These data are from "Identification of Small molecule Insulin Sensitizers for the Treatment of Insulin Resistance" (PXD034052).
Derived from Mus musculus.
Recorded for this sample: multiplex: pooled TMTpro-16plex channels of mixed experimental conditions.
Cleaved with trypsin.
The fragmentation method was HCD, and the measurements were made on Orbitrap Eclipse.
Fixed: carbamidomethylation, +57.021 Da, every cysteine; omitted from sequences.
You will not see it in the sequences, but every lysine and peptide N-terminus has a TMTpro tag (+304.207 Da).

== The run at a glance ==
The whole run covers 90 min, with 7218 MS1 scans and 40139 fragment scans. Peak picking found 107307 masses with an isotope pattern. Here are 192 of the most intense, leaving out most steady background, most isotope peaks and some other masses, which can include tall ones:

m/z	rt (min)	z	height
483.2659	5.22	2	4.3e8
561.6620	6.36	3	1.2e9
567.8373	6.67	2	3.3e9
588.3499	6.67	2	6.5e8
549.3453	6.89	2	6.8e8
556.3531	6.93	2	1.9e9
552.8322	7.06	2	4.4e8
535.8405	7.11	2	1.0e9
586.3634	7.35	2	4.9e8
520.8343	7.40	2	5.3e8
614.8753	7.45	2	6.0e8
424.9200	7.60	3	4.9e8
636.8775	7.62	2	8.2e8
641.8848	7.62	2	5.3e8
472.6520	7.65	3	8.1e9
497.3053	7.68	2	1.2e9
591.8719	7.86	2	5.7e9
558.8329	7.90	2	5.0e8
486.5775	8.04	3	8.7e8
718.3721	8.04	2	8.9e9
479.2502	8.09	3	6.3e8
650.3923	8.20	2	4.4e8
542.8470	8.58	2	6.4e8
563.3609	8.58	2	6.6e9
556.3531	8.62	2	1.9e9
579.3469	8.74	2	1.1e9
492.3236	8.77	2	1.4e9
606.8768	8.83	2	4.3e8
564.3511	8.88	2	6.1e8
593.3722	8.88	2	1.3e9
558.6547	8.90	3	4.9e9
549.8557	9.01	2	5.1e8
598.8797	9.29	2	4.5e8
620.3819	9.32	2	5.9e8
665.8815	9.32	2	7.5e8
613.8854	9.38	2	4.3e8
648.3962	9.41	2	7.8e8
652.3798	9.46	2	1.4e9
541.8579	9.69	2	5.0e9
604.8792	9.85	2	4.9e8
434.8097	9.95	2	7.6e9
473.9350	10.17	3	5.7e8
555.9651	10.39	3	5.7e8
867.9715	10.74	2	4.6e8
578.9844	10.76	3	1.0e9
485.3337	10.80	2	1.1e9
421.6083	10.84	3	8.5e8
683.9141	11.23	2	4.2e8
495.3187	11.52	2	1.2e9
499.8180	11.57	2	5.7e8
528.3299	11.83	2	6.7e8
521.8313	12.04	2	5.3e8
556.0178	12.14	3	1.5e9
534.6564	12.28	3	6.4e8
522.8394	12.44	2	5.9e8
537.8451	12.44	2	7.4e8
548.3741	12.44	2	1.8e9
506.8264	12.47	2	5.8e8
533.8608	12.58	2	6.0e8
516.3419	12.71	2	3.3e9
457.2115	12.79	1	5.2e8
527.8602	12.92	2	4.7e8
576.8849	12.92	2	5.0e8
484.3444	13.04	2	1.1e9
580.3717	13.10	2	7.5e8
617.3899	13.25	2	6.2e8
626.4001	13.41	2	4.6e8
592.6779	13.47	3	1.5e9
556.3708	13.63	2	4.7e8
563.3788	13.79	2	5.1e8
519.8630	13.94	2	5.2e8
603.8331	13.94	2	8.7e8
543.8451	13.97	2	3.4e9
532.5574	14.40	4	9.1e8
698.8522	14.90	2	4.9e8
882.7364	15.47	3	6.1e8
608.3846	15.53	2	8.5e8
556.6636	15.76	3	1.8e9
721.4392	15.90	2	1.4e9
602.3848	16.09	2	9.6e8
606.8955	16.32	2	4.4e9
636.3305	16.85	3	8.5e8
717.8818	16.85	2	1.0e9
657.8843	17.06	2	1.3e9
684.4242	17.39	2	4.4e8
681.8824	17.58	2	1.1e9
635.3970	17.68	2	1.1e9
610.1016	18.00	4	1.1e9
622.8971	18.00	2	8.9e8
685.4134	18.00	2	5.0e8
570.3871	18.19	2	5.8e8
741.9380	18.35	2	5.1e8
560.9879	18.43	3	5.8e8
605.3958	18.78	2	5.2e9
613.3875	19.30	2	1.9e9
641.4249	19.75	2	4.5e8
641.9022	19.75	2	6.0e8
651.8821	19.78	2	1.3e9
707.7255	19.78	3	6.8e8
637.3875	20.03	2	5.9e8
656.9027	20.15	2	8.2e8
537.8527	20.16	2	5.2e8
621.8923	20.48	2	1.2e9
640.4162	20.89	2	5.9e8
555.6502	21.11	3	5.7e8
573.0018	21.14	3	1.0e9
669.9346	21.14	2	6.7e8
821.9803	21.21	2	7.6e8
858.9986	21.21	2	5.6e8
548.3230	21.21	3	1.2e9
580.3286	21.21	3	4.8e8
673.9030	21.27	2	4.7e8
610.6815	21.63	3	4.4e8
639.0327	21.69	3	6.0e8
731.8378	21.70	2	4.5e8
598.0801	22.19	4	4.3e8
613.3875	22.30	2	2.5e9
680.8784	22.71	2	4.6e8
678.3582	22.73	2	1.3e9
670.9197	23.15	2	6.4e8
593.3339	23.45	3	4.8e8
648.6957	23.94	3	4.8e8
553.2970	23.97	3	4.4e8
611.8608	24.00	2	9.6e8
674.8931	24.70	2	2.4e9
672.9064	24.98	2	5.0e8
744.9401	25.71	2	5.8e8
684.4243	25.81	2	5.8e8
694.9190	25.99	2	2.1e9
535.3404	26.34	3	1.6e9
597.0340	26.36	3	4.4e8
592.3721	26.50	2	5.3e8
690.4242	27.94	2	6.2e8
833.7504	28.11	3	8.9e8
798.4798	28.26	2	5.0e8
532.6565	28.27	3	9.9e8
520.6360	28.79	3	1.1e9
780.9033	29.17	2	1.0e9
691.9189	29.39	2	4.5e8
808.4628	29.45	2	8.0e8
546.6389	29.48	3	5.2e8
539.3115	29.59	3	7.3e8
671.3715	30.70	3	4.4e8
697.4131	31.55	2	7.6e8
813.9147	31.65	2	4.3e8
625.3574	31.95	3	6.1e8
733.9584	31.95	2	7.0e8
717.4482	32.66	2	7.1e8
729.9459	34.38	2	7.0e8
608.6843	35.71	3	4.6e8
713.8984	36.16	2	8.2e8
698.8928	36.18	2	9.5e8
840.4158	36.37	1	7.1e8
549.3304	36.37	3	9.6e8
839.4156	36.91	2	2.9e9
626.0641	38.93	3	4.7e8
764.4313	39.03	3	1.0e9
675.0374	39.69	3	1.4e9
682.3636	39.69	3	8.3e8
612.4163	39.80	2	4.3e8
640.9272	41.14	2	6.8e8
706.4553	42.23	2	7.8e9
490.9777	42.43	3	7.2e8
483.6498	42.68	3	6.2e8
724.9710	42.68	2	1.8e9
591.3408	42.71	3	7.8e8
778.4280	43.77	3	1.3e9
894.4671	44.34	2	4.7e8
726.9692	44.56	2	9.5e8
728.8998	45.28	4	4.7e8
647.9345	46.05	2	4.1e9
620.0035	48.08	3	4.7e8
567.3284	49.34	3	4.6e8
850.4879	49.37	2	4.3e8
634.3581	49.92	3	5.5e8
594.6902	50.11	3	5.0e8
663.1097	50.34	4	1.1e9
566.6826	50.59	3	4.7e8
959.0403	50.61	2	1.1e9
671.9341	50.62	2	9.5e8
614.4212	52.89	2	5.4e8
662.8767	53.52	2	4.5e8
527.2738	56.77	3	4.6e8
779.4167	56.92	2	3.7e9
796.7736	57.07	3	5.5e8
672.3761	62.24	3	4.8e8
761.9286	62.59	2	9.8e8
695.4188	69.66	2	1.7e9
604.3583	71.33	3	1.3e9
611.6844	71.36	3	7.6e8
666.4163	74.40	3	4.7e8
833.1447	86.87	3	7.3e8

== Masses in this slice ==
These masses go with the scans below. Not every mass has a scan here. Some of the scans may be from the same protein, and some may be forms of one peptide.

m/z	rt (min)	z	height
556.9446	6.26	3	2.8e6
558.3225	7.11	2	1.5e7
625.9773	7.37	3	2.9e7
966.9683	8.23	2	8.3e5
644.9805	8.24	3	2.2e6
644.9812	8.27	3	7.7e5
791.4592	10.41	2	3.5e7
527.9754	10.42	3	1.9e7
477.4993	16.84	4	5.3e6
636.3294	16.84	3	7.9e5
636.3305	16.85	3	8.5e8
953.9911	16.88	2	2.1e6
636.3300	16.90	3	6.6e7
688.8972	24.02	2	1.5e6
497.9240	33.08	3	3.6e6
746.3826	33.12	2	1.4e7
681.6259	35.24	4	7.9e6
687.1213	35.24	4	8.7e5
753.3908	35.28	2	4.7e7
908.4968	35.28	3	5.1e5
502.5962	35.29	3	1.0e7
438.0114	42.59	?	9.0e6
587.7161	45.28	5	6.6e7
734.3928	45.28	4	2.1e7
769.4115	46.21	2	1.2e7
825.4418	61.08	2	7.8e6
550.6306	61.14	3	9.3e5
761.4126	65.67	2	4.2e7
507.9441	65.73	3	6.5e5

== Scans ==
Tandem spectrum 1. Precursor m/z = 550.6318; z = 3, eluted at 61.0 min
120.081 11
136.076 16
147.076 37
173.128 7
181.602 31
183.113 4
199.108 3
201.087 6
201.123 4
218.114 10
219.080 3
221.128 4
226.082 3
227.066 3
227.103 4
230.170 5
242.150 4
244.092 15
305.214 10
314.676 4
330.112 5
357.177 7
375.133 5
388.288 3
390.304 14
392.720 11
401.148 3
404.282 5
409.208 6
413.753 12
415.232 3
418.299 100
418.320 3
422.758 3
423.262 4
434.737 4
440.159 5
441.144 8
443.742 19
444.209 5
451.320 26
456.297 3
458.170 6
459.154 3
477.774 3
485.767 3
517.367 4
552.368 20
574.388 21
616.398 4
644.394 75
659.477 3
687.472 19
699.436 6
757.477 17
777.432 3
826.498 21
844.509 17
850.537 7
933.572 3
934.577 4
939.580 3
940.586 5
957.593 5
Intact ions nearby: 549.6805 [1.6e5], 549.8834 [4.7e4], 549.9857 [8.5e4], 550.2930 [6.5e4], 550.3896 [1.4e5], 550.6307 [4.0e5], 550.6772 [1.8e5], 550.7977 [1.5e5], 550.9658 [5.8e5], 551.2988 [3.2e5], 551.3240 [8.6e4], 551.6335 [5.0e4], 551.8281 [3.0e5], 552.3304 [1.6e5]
First choice: IPEISIQDMTAQ - 0.99
From: Filamin-A (Flna, Q8BTM8)
Peak identities:
mz,ion
147.076,y1
173.128,internal IS-CO
183.113,internal IS-H2O
199.108,internal PE-CO
201.087,y2-NH3
201.123,internal IS
218.114,y2
227.103,internal PE
242.150,internal IQ
244.092,internal QD
305.214,tag ion
357.177,internal IQD
375.133,internal QDM
390.304,a1
418.299,b1
444.209,internal SIQD
616.398,a3
644.394,b3
757.477,b4
826.498,b5-H2O
844.509,b5
939.580,b6-H2O
957.593,b6

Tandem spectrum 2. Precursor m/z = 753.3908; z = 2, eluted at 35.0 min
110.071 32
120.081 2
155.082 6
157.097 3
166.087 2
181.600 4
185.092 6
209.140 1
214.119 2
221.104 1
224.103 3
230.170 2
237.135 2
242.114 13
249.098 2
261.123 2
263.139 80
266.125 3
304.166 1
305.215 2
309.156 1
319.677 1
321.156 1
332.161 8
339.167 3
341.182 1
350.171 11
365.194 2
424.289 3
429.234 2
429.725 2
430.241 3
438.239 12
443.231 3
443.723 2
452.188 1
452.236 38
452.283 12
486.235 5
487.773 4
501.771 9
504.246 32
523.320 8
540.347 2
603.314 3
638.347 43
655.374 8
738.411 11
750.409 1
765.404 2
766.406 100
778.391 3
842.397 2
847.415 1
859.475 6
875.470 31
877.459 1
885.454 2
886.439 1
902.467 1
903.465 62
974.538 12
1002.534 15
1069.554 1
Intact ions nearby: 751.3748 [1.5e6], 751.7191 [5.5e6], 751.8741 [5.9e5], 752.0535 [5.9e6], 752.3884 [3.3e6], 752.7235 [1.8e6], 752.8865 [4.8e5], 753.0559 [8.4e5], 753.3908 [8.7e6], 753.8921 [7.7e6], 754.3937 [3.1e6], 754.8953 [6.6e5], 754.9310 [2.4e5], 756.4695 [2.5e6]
First choice: FADQHVPGSPF - 0.99
From: Filamin-A (Flna, Q8BTM8)
Peak identities:
mz,ion
110.071,immonium H
120.081,immonium F
155.082,internal PG
157.097,internal SP-CO
166.087,y1
185.092,internal SP
209.140,internal HV-CO
224.103,internal PGS-H2O
237.135,internal HV
242.114,internal PGS
263.139,y2
266.125,internal QH
305.215,tag ion
332.161,y3-H2O
339.167,internal PGSP
341.182,internal VPGS
350.171,y3
365.194,internal QHV
424.289,a1
443.231,b5-H2O 2+
443.723,b5-NH3 2+
452.188,internal ADQH
452.236,b5 2+
452.283,b1
486.235,y5-H2O
501.771,b6 2+
504.246,y5
523.320,b2
603.314,y6
638.347,b3
738.411,a4
766.406,b4
875.470,a5
885.454,b5-H2O
886.439,b5-NH3
903.465,b5
974.538,a6
1002.534,b6

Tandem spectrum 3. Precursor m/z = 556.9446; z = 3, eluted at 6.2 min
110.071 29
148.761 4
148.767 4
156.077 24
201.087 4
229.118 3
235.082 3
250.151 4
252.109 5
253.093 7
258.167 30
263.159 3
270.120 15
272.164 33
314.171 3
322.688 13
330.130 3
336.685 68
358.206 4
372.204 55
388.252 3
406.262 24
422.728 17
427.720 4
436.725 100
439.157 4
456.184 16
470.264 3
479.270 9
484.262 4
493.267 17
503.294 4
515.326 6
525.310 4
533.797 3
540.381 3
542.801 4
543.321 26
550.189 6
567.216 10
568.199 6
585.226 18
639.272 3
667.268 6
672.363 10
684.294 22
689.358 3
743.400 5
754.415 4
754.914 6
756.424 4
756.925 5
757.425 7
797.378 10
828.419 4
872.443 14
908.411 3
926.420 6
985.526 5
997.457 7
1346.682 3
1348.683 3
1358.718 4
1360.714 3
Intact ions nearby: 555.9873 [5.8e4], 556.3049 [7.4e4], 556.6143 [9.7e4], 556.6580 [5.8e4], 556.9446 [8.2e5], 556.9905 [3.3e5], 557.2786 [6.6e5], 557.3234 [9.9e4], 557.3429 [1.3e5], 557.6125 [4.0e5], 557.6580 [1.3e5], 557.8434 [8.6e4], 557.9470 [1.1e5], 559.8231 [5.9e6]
First choice: THEAEIVEGENH - 0.99
From: Filamin-A (Flna, Q8BTM8)
Peak identities:
mz,ion
110.071,immonium H
156.077,y1
201.087,internal EA
229.118,internal VE
252.109,y2-H2O
253.093,y2-NH3
263.159,b2-H2O 2+
270.120,y2
272.164,b2 2+
314.171,internal AEI
330.130,internal EAE
336.685,b3 2+
372.204,b4 2+
406.262,b1
427.720,b5-H2O 2+
436.725,b5 2+
439.157,y4-NH3
456.184,y4
484.262,b6-H2O 2+
493.267,b6 2+
515.326,a2
525.310,b2-H2O
533.797,b7-H2O 2+
542.801,b7 2+
543.321,b2
567.216,y5-H2O
568.199,y5-NH3
585.226,y5
667.268,y6-NH3
672.363,b3
684.294,y6
743.400,b4
797.378,y7
872.443,b5
908.411,y8-H2O
926.420,y8
985.526,b6
997.457,y9

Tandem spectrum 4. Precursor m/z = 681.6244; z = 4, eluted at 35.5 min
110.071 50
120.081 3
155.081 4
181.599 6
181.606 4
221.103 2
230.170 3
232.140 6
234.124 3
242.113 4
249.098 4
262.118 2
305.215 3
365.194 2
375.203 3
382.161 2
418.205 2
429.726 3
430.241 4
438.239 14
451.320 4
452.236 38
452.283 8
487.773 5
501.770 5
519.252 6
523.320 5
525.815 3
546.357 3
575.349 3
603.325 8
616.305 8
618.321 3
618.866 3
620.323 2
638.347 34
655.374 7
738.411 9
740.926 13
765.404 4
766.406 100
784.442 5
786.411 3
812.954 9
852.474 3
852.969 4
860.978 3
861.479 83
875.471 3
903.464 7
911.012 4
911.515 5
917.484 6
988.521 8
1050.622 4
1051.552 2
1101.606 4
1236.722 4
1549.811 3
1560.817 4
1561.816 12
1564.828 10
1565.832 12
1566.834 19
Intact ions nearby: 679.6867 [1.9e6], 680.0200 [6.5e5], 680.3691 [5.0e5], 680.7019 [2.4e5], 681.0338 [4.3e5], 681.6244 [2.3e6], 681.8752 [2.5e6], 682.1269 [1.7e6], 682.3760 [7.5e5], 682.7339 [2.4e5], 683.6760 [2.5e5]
Against scan 2, the neutral mass is about 1217.70 Da heavier. Shared peaks include that scan's b1, b2, b3, b4, b5, b5 2+ and b6 2+.
First choice: FADQHVPGSPFSVKVTGEGR - 0.99
From: Filamin-A (Flna, Q8BTM8)
Peak identities:
mz,ion
110.071,immonium H
120.081,immonium F
155.081,internal PG
232.140,y2
242.113,internal PGS
305.215,tag ion
365.194,internal QHV
418.205,y4
452.236,b5 2+
452.283,b1
501.770,b6 2+
519.252,y5
523.320,b2
525.815,y7 2+
575.349,y8 2+
618.321,y6
618.866,y9 2+
638.347,b3
738.411,a4
740.926,y11 2+
766.406,b4
784.442,y12 2+
812.954,y13 2+
852.474,y14-H2O 2+
852.969,y14-NH3 2+
861.479,y14 2+
875.471,a5
903.464,b5
911.012,y15 2+
911.515,y15 2+ isotope
1050.622,y7
1236.722,y9

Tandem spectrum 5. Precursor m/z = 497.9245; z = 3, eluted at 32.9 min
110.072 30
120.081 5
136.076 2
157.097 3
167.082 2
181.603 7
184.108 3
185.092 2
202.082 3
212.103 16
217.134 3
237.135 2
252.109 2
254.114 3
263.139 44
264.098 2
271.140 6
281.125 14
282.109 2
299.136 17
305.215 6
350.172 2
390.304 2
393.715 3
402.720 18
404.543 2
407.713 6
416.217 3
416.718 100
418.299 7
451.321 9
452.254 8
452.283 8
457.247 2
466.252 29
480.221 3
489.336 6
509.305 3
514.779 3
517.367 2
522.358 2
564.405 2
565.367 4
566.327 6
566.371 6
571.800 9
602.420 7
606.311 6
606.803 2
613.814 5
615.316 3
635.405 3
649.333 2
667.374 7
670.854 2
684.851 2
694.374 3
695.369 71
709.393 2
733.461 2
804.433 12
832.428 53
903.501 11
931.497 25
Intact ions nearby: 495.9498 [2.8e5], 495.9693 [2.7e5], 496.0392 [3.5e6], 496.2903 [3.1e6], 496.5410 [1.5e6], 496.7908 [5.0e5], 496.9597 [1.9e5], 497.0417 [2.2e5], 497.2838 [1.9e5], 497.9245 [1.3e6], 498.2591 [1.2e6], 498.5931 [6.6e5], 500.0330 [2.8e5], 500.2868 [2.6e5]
First choice: FGGEHVPNSPF - 0.99
From: Filamin-A (Flna, Q8BTM8)
Peak identities:
mz,ion
110.072,immonium H
120.081,immonium F
157.097,internal SP-CO
167.082,internal SP-H2O
184.108,internal PN-CO
185.092,internal SP
202.082,internal NS
212.103,internal PN
237.135,internal HV
263.139,y2
281.125,internal PNS-H2O
299.136,internal PNS
305.215,tag ion
350.172,y3
407.713,b5-H2O 2+
416.718,b5 2+
452.283,b1
457.247,b6-H2O 2+
466.252,b6 2+
509.305,b2
514.779,b7 2+
566.327,b3
571.800,b8 2+
606.311,b9-H2O 2+
606.803,b9-NH3 2+
615.316,b9 2+
667.374,a4
695.369,b4
804.433,a5
832.428,b5
903.501,a6
931.497,b6

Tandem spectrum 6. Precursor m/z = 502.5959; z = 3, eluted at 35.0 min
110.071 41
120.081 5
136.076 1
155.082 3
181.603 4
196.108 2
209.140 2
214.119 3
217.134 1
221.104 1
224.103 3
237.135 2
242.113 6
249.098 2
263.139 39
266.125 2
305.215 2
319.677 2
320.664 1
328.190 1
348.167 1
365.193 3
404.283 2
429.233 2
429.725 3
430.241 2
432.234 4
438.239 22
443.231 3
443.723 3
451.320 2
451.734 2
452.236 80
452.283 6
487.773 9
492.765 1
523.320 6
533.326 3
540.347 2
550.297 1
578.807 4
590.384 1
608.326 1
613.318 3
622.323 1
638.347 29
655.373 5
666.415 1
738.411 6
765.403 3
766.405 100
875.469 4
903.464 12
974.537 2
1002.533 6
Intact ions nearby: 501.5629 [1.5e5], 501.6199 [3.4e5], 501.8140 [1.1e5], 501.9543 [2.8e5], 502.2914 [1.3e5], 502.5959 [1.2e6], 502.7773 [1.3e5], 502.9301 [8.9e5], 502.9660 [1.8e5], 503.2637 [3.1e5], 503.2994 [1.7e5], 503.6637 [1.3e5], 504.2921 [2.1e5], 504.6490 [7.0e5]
The same neutral mass as scan 2, in a different charge state and at about the same time. Shared peaks include that scan's b1, b2, b3, b4, b5, b5 2+, b6 and y2.
First choice: FADQHVPGSPF - 0.99
From: Filamin-A (Flna, Q8BTM8)
Peak identities:
mz,ion
110.071,immonium H
120.081,immonium F
155.082,internal PG
209.140,internal HV-CO
224.103,internal PGS-H2O
237.135,internal HV
242.113,internal PGS
263.139,y2
266.125,internal QH
305.215,tag ion
365.193,internal QHV
443.231,b5-H2O 2+
443.723,b5-NH3 2+
452.236,b5 2+
452.283,b1
492.765,b6-H2O 2+
523.320,b2
550.297,b7 2+
578.807,b8 2+
613.318,b9-H2O 2+
622.323,b9 2+
638.347,b3
738.411,a4
766.405,b4
875.469,a5
903.464,b5
974.537,a6
1002.533,b6

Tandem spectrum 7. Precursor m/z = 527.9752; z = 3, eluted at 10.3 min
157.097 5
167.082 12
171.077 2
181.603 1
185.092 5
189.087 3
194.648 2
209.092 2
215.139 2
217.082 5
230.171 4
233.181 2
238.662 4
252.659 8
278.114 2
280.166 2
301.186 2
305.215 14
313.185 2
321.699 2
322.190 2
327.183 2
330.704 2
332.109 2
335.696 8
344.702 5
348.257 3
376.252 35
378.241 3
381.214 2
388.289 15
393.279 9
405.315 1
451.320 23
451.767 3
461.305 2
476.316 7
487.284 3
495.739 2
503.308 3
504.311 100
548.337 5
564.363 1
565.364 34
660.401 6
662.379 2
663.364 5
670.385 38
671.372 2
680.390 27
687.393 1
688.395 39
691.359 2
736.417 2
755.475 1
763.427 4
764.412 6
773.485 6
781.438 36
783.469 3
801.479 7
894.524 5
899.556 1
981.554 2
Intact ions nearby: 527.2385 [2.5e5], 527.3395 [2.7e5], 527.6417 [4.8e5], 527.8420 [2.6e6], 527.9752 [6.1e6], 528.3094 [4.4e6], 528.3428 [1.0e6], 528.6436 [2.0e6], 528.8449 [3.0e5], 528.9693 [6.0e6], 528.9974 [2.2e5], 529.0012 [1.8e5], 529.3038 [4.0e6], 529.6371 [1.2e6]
First choice: AQPSITDNK - 0.99
From: Filamin-A (Flna, Q8BTM8)
Peak identities:
mz,ion
157.097,internal PS-CO
167.082,internal PS-H2O
185.092,internal PS
189.087,internal TD-CO
215.139,internal IT
217.082,internal TD
305.215,tag ion
348.257,a1
376.252,b1
451.320,y1
476.316,a2
487.284,b2-NH3
504.311,b2
548.337,y2-NH3
565.364,y2
660.401,a4
662.379,y3-H2O
663.364,y3-NH3
670.385,b4-H2O
671.372,b4-NH3
680.390,y3
688.395,b4
763.427,y4-H2O
764.412,y4-NH3
773.485,a5
781.438,y4
783.469,b5-H2O
801.479,b5
894.524,y5
981.554,y6

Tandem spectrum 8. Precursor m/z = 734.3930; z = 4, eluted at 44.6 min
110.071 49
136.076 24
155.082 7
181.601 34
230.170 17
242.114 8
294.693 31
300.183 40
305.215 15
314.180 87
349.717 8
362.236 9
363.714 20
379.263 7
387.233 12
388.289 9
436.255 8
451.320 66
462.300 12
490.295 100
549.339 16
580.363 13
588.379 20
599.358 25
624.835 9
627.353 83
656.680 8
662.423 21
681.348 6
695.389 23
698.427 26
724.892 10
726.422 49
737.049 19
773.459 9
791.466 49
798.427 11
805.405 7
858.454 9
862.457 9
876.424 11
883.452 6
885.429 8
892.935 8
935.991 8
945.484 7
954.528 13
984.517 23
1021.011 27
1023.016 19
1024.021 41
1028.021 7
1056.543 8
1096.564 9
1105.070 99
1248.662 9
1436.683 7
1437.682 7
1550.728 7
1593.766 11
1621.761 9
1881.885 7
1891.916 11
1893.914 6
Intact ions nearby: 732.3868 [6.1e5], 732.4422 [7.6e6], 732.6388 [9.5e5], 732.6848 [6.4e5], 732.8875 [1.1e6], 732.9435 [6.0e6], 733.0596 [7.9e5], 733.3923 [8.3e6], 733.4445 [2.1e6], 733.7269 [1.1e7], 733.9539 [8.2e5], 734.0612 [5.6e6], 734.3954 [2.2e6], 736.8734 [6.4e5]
First choice: GQHVPGSPFQFTVGPLGEGGAHK, carrying a sodium ion in place of a proton (+21.982 Da) at an undetermined site - 0.90
From: Filamin-A (Flna, Q8BTM8) (or a close relative)
Peak identities:
mz,ion
110.071,immonium H
155.082,internal PG
242.114,internal PGS
294.693,y2 2+
305.215,tag ion
314.180,b3 2+
362.236,b1
363.714,b4 2+
387.233,y5 2+
451.320,y1
462.300,a2
490.295,b2
588.379,y2
599.358,a3
624.835,y10 2+
627.353,b3
656.680,y16 3+
698.427,y4-H2O
724.892,y12 2+
726.422,b4
737.049,y19 3+
773.459,y5
798.427,y13 2+
862.457,y14 2+
935.991,y15 2+
984.517,y16 2+
1056.543,y18 2+
1096.564,y19-NH3 2+
1105.070,y19 2+
1248.662,y10

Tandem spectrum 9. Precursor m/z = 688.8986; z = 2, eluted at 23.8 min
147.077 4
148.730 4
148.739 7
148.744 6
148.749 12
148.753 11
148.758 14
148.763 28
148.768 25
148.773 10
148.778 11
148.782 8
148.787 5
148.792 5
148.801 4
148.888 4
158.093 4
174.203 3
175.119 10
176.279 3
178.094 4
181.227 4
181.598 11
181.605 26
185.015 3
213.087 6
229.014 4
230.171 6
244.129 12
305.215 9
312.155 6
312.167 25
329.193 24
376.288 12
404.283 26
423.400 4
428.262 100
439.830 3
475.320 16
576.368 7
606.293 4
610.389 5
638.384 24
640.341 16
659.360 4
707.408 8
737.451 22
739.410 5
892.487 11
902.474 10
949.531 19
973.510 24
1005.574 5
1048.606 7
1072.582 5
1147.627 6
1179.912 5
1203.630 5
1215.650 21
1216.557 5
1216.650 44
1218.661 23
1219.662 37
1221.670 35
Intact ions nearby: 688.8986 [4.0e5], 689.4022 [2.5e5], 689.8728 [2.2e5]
First choice: VAYVPDVPGR - 0.99
From: Filamin-A (Flna, Q8BTM8)
Peak identities:
mz,ion
158.093,y1-NH3
175.119,y1
213.087,internal PD
305.215,tag ion
312.155,internal VPD
312.167,y3-NH3
329.193,y3
376.288,a1
404.283,b1
428.262,y4
475.320,b2
610.389,a3
638.384,b3
640.341,y6
737.451,b4
739.410,y7
902.474,y8
949.531,b6
973.510,y9
1048.606,b7

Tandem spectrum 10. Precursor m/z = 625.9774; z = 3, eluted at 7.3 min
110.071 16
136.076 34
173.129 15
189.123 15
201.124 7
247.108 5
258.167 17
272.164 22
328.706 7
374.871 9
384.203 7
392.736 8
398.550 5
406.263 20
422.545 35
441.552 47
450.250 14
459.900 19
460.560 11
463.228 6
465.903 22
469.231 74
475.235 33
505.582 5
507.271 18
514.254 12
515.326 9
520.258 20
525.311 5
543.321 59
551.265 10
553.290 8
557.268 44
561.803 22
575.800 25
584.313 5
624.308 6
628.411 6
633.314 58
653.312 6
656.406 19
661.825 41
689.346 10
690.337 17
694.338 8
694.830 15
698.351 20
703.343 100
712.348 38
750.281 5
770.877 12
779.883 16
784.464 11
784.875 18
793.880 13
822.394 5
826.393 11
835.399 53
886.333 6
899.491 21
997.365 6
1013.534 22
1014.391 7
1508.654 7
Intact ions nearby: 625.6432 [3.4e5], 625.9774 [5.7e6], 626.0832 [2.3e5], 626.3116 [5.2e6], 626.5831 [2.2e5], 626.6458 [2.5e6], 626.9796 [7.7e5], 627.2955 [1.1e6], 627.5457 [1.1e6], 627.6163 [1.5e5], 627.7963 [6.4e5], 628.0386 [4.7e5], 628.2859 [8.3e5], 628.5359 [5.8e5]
First choice: THIQDNHDGTYTVA - 0.99
From: Filamin-A (Flna, Q8BTM8)
Peak identities:
mz,ion
110.071,immonium H
136.076,immonium Y
173.129,internal TV-CO
189.123,y2
201.124,internal TV
272.164,b2 2+
328.706,b3 2+
392.736,b4 2+
406.263,b1
450.250,b5 2+
507.271,b6 2+
515.326,a2
525.311,b2-H2O
543.321,b2
575.800,b7 2+
624.308,b8-H2O 2+
628.411,a3
633.314,b8 2+
653.312,b9-NH3 2+
656.406,b3
661.825,b9 2+
703.343,b10-H2O 2+
712.348,b10 2+
784.464,b4
784.875,b11-H2O 2+
793.880,b11 2+
835.399,b12-H2O 2+
899.491,b5
1013.534,b6

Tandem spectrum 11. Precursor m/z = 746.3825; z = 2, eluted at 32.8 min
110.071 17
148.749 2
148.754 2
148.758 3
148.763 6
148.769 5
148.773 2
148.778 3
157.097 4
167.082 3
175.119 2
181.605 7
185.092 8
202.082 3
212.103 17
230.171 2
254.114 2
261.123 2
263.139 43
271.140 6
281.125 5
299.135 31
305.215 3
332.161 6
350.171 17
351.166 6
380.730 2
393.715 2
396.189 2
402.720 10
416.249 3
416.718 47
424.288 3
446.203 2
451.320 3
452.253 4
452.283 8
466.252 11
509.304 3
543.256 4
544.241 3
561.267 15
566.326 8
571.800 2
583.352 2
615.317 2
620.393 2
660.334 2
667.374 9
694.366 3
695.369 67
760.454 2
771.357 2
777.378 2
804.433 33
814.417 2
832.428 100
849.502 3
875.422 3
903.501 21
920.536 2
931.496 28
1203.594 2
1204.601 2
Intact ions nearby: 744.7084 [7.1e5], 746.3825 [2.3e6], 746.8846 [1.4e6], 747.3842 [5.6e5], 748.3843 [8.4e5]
The same neutral mass as scan 5, at another charge and at about the same time. Recurring here: that scan's b5, b5 2+, b6, b6 2+, b8 2+, b9 2+, y2 and y3.
First choice: FGGEHVPNSPF - 0.99
From: Filamin-A (Flna, Q8BTM8)
Peak identities:
mz,ion
110.071,immonium H
157.097,internal SP-CO
167.082,internal SP-H2O
185.092,internal SP
202.082,internal NS
212.103,internal PN
263.139,y2
281.125,internal PNS-H2O
299.135,internal PNS
305.215,tag ion
332.161,y3-H2O
350.171,y3
396.189,internal PNSP
416.718,b5 2+
424.288,a1
446.203,y4-H2O
452.283,b1
466.252,b6 2+
509.304,b2
543.256,y5-H2O
544.241,y5-NH3
561.267,y5
566.326,b3
571.800,b8 2+
615.317,b9 2+
660.334,y6
667.374,a4
695.369,b4
804.433,a5
814.417,b5-H2O
832.428,b5
903.501,a6
931.496,b6

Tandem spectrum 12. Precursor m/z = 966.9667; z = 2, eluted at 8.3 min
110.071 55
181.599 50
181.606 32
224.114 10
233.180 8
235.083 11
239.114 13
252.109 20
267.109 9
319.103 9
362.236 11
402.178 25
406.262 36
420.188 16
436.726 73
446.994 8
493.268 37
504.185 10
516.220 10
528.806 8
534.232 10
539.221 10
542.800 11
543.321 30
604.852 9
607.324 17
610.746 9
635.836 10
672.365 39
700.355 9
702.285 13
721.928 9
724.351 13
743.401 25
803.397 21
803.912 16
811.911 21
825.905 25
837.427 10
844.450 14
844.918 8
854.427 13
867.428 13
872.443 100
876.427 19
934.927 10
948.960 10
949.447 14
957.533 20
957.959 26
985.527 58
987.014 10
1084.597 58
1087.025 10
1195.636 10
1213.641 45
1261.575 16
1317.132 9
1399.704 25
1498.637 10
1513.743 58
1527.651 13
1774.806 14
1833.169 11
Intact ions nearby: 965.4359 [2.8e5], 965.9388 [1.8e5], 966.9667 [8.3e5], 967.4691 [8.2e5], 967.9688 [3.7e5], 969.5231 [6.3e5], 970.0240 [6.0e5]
Against scan 3, the neutral mass is about 264.11 Da heavier. Shared peaks include that scan's b1, b2, b3, b4, b5, b6 and b7 2+. Shifted by that mass: that scan's y1 to 420.188 (y3 here), y2 to 534.232 (y4 here), y9 to 1261.575 (y11 here).
First choice: THEAEIVEGENHTY - 0.99
From: Filamin-A (Flna, Q8BTM8)
Peak identities:
mz,ion
110.071,immonium H
224.114,internal NH-CO
239.114,internal HT
252.109,internal NH
267.109,internal HE
402.178,y3-H2O
406.262,b1
420.188,y3
516.220,y4-H2O
534.232,y4
542.800,b7 2+
543.321,b2
607.324,b8 2+
635.836,b9 2+
672.365,b3
700.355,b10 2+
702.285,y6-H2O
743.401,b4
825.905,b12 2+
844.450,a5
854.427,b5-H2O
867.428,b13-H2O 2+
872.443,b5
876.427,b13 2+
957.533,a6
957.959,precursor-H2O 2+
985.527,b6
1084.597,b7
1195.636,b8-H2O
1213.641,b8
1261.575,y11
1399.704,b10
1513.743,b11

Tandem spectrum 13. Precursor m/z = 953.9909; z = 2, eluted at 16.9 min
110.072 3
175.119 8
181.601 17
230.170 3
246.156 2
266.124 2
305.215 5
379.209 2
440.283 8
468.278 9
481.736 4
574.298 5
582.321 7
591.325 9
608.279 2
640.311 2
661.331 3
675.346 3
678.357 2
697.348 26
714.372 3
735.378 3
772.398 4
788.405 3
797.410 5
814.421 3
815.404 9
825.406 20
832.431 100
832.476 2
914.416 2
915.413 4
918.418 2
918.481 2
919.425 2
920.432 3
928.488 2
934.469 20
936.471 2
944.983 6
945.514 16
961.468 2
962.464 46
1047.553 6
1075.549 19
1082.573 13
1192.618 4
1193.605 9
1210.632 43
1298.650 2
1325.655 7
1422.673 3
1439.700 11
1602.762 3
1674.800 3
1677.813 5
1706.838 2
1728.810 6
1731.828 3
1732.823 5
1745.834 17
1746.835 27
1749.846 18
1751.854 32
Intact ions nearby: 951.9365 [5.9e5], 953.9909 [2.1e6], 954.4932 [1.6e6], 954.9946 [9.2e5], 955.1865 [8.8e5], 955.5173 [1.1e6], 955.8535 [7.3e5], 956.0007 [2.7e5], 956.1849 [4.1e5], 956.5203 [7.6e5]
First choice: YNDQHIPGSPFTAR - 0.99
From: Filamin-A (Flna, Q8BTM8)
Peak identities:
mz,ion
110.072,immonium H
175.119,y1
246.156,y2
266.124,internal QH
305.215,tag ion
379.209,internal QHI
440.283,a1
468.278,b1
574.298,y5-NH3
582.321,b2
591.325,y5
661.331,y6-NH3
678.357,y6
697.348,b3
735.378,y7
797.410,a4
814.421,y8-H2O
815.404,y8-NH3
825.406,b4
832.431,y8
928.488,y9-NH3
934.469,a5
944.983,precursor-H2O 2+
945.514,y9
962.464,b5
1047.553,a6
1075.549,b6
1082.573,y10
1192.618,y11-H2O
1193.605,y11-NH3
1210.632,y11
1298.650,b9-H2O
1325.655,y12
1422.673,y13-NH3
1439.700,y13

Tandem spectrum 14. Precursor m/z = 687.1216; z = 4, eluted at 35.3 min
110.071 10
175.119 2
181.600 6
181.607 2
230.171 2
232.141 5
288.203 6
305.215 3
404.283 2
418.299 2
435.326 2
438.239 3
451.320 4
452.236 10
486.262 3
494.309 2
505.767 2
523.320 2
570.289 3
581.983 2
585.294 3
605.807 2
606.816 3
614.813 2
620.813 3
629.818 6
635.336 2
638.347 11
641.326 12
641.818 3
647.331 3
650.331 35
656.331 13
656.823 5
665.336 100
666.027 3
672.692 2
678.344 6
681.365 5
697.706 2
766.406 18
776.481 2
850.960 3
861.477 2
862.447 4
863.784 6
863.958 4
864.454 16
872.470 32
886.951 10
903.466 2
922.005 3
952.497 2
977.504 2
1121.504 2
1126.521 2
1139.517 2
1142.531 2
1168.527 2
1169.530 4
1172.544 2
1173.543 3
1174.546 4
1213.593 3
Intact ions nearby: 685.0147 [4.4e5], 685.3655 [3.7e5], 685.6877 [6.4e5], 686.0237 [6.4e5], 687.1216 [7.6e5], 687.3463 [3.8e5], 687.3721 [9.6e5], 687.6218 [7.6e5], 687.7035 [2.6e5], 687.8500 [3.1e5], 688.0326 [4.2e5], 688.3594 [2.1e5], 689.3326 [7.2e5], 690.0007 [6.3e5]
First choice: FADQHVPGSPFSVKVTGEGR with a sodium ion in place of a proton (+21.982 Da) (unlocalised) - 0.40; alternatively another sequence or form - 0.60
From: Filamin-A (Flna, Q8BTM8), if the peptide is right
Peak identities:
mz,ion
110.071,immonium H
175.119,y1
232.141,y2
305.215,tag ion
452.236,b5 2+
523.320,b2
570.289,b8-NH3 2+
581.983,y14 3+
638.347,b3
766.406,b4
863.958,y14-NH3 2+
872.470,y14 2+
903.466,b5
922.005,y15 2+

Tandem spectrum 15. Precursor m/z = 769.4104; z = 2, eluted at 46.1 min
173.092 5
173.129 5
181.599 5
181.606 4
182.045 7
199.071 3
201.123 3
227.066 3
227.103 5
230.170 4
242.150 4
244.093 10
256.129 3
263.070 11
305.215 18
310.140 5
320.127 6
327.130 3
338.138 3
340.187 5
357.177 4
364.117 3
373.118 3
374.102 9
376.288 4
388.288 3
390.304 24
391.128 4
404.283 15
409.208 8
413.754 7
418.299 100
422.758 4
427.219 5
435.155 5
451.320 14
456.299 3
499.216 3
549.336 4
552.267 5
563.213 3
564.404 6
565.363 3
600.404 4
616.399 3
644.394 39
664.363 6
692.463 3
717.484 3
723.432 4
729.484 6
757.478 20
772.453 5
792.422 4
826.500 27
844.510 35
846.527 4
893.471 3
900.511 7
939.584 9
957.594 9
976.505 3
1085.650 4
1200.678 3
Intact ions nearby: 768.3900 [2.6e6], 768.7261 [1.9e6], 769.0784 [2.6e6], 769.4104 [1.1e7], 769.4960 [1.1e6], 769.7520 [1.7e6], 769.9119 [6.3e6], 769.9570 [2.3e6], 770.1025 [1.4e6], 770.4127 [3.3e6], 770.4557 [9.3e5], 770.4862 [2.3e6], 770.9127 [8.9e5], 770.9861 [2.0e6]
Relative to scan 1, the neutral mass is about 112.07 Da lighter. The peaks in common include scan 1's b1, b3, b4, b5 and b6.
First choice: IPEISIQDM(ox)TA - 0.99
From: Filamin-A (Flna, Q8BTM8)
Peak identities:
mz,ion
173.092,y2-H2O
173.129,internal IS-CO
201.123,internal IS
227.103,internal PE
242.150,internal IQ
244.093,internal QD
263.070,internal DM(ox)
305.215,tag ion
320.127,y3-H2O
338.138,y3
340.187,internal PEI
357.177,internal IQD
364.117,internal DM(ox)T
390.304,a1
391.128,internal QDM(ox)
418.299,b1
427.219,internal PEIS
435.155,y4-H2O
563.213,y5-H2O
616.399,a3
644.394,b3
729.484,a4
757.478,b4
826.500,b5-H2O
844.510,b5
939.584,b6-H2O
957.594,b6
1085.650,b7
1200.678,b8

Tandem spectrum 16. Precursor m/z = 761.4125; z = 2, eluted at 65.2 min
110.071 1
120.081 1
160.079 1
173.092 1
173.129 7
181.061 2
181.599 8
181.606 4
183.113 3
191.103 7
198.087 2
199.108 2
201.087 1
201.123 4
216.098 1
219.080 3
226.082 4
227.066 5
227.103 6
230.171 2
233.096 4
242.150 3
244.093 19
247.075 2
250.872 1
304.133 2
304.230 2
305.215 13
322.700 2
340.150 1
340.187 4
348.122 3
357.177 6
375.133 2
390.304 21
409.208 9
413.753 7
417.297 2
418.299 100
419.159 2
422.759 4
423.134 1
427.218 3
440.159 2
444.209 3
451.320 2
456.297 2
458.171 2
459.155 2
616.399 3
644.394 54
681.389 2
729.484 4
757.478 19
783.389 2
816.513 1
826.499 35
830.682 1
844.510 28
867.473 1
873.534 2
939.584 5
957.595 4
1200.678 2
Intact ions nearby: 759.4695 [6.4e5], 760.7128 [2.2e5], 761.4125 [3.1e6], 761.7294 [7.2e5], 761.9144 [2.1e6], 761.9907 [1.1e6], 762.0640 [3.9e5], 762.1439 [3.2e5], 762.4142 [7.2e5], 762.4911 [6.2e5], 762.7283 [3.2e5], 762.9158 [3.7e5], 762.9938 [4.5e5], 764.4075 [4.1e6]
Compared with scan 15, the neutral mass is about 16.00 Da lighter. Shared peaks include that scan's b1, b3, b4, b5, b6 and b8.
First choice: IPEISIQDMTA - 0.99
From: Filamin-A (Flna, Q8BTM8)
Peak identities:
mz,ion
173.092,y2-H2O
173.129,internal IS-CO
183.113,internal IS-H2O
191.103,y2
199.108,internal PE-CO
201.123,internal IS
216.098,internal QD-CO
219.080,internal DM-CO
227.103,internal PE
233.096,internal MT
242.150,internal IQ
244.093,internal QD
247.075,internal DM
304.133,y3-H2O
305.215,tag ion
340.187,internal PEI
348.122,internal DMT
357.177,internal IQD
375.133,internal QDM
390.304,a1
418.299,b1
419.159,y4-H2O
427.218,internal PEIS
444.209,internal SIQD
616.399,a3
644.394,b3
729.484,a4
757.478,b4
816.513,a5
826.499,b5-H2O
844.510,b5
939.584,b6-H2O
957.595,b6
1200.678,b8

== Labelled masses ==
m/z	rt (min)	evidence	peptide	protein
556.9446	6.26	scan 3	THEAEIVEGENH	Flna
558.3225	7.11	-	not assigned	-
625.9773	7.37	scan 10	THIQDNHDGTYTVA	Flna
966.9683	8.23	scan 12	THEAEIVEGENHTY	Flna
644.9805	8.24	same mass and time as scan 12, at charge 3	THEAEIVEGENHTY	Flna
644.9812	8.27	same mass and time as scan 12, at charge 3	THEAEIVEGENHTY	Flna
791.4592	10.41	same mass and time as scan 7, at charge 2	AQPSITDNK	Flna
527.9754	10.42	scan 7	AQPSITDNK	Flna
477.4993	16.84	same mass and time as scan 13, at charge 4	YNDQHIPGSPFTAR	Flna
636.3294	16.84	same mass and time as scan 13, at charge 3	YNDQHIPGSPFTAR	Flna
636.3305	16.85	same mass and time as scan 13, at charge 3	YNDQHIPGSPFTAR	Flna
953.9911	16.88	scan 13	YNDQHIPGSPFTAR	Flna
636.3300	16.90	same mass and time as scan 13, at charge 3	YNDQHIPGSPFTAR	Flna
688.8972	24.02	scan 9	VAYVPDVPGR	Flna
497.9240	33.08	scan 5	FGGEHVPNSPF	Flna
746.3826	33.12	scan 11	FGGEHVPNSPF	Flna
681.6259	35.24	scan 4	FADQHVPGSPFSVKVTGEGR	Flna
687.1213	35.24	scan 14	FADQHVPGSPFSVKVTGEGR with a sodium ion in place of a proton (+21.982 Da); the site is not settled (only a guess)	Flna, if the peptide is right
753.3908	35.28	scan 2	FADQHVPGSPF	Flna
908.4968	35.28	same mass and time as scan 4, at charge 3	FADQHVPGSPFSVKVTGEGR	Flna
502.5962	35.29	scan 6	FADQHVPGSPF	Flna
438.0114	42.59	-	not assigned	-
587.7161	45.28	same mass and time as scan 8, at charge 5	GQHVPGSPFQFTVGPLGEGGAHK with a sodium ion in place of a proton (+21.982 Da) (unlocalised)	Flna (or a close relative)
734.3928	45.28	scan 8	GQHVPGSPFQFTVGPLGEGGAHK, carrying a sodium ion in place of a proton (+21.982 Da) at an undetermined site	Flna (or a close relative)
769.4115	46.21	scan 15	IPEISIQDM(ox)TA	Flna
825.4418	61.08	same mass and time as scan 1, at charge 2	IPEISIQDMTAQ	Flna
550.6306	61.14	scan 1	IPEISIQDMTAQ	Flna
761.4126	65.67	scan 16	IPEISIQDMTA	Flna
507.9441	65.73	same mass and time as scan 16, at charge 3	IPEISIQDMTA	Flna

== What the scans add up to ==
- Scans 1, 2, 3, 4, 5, 6, 7, 8, 9, 10, 11, 12, 13, 15 and 16: 12 peptides of Filamin-A (Flna, Q8BTM8). These scans cover residues 1594-1615, 1726-1736, 1816-1824, 1938-1951, 2120-2139, 2166-2177, 2185-2198 and 2218-2240 of its 2647 residues. 1 of the peptides could also come from a close relative. Scan 14 may belong here too.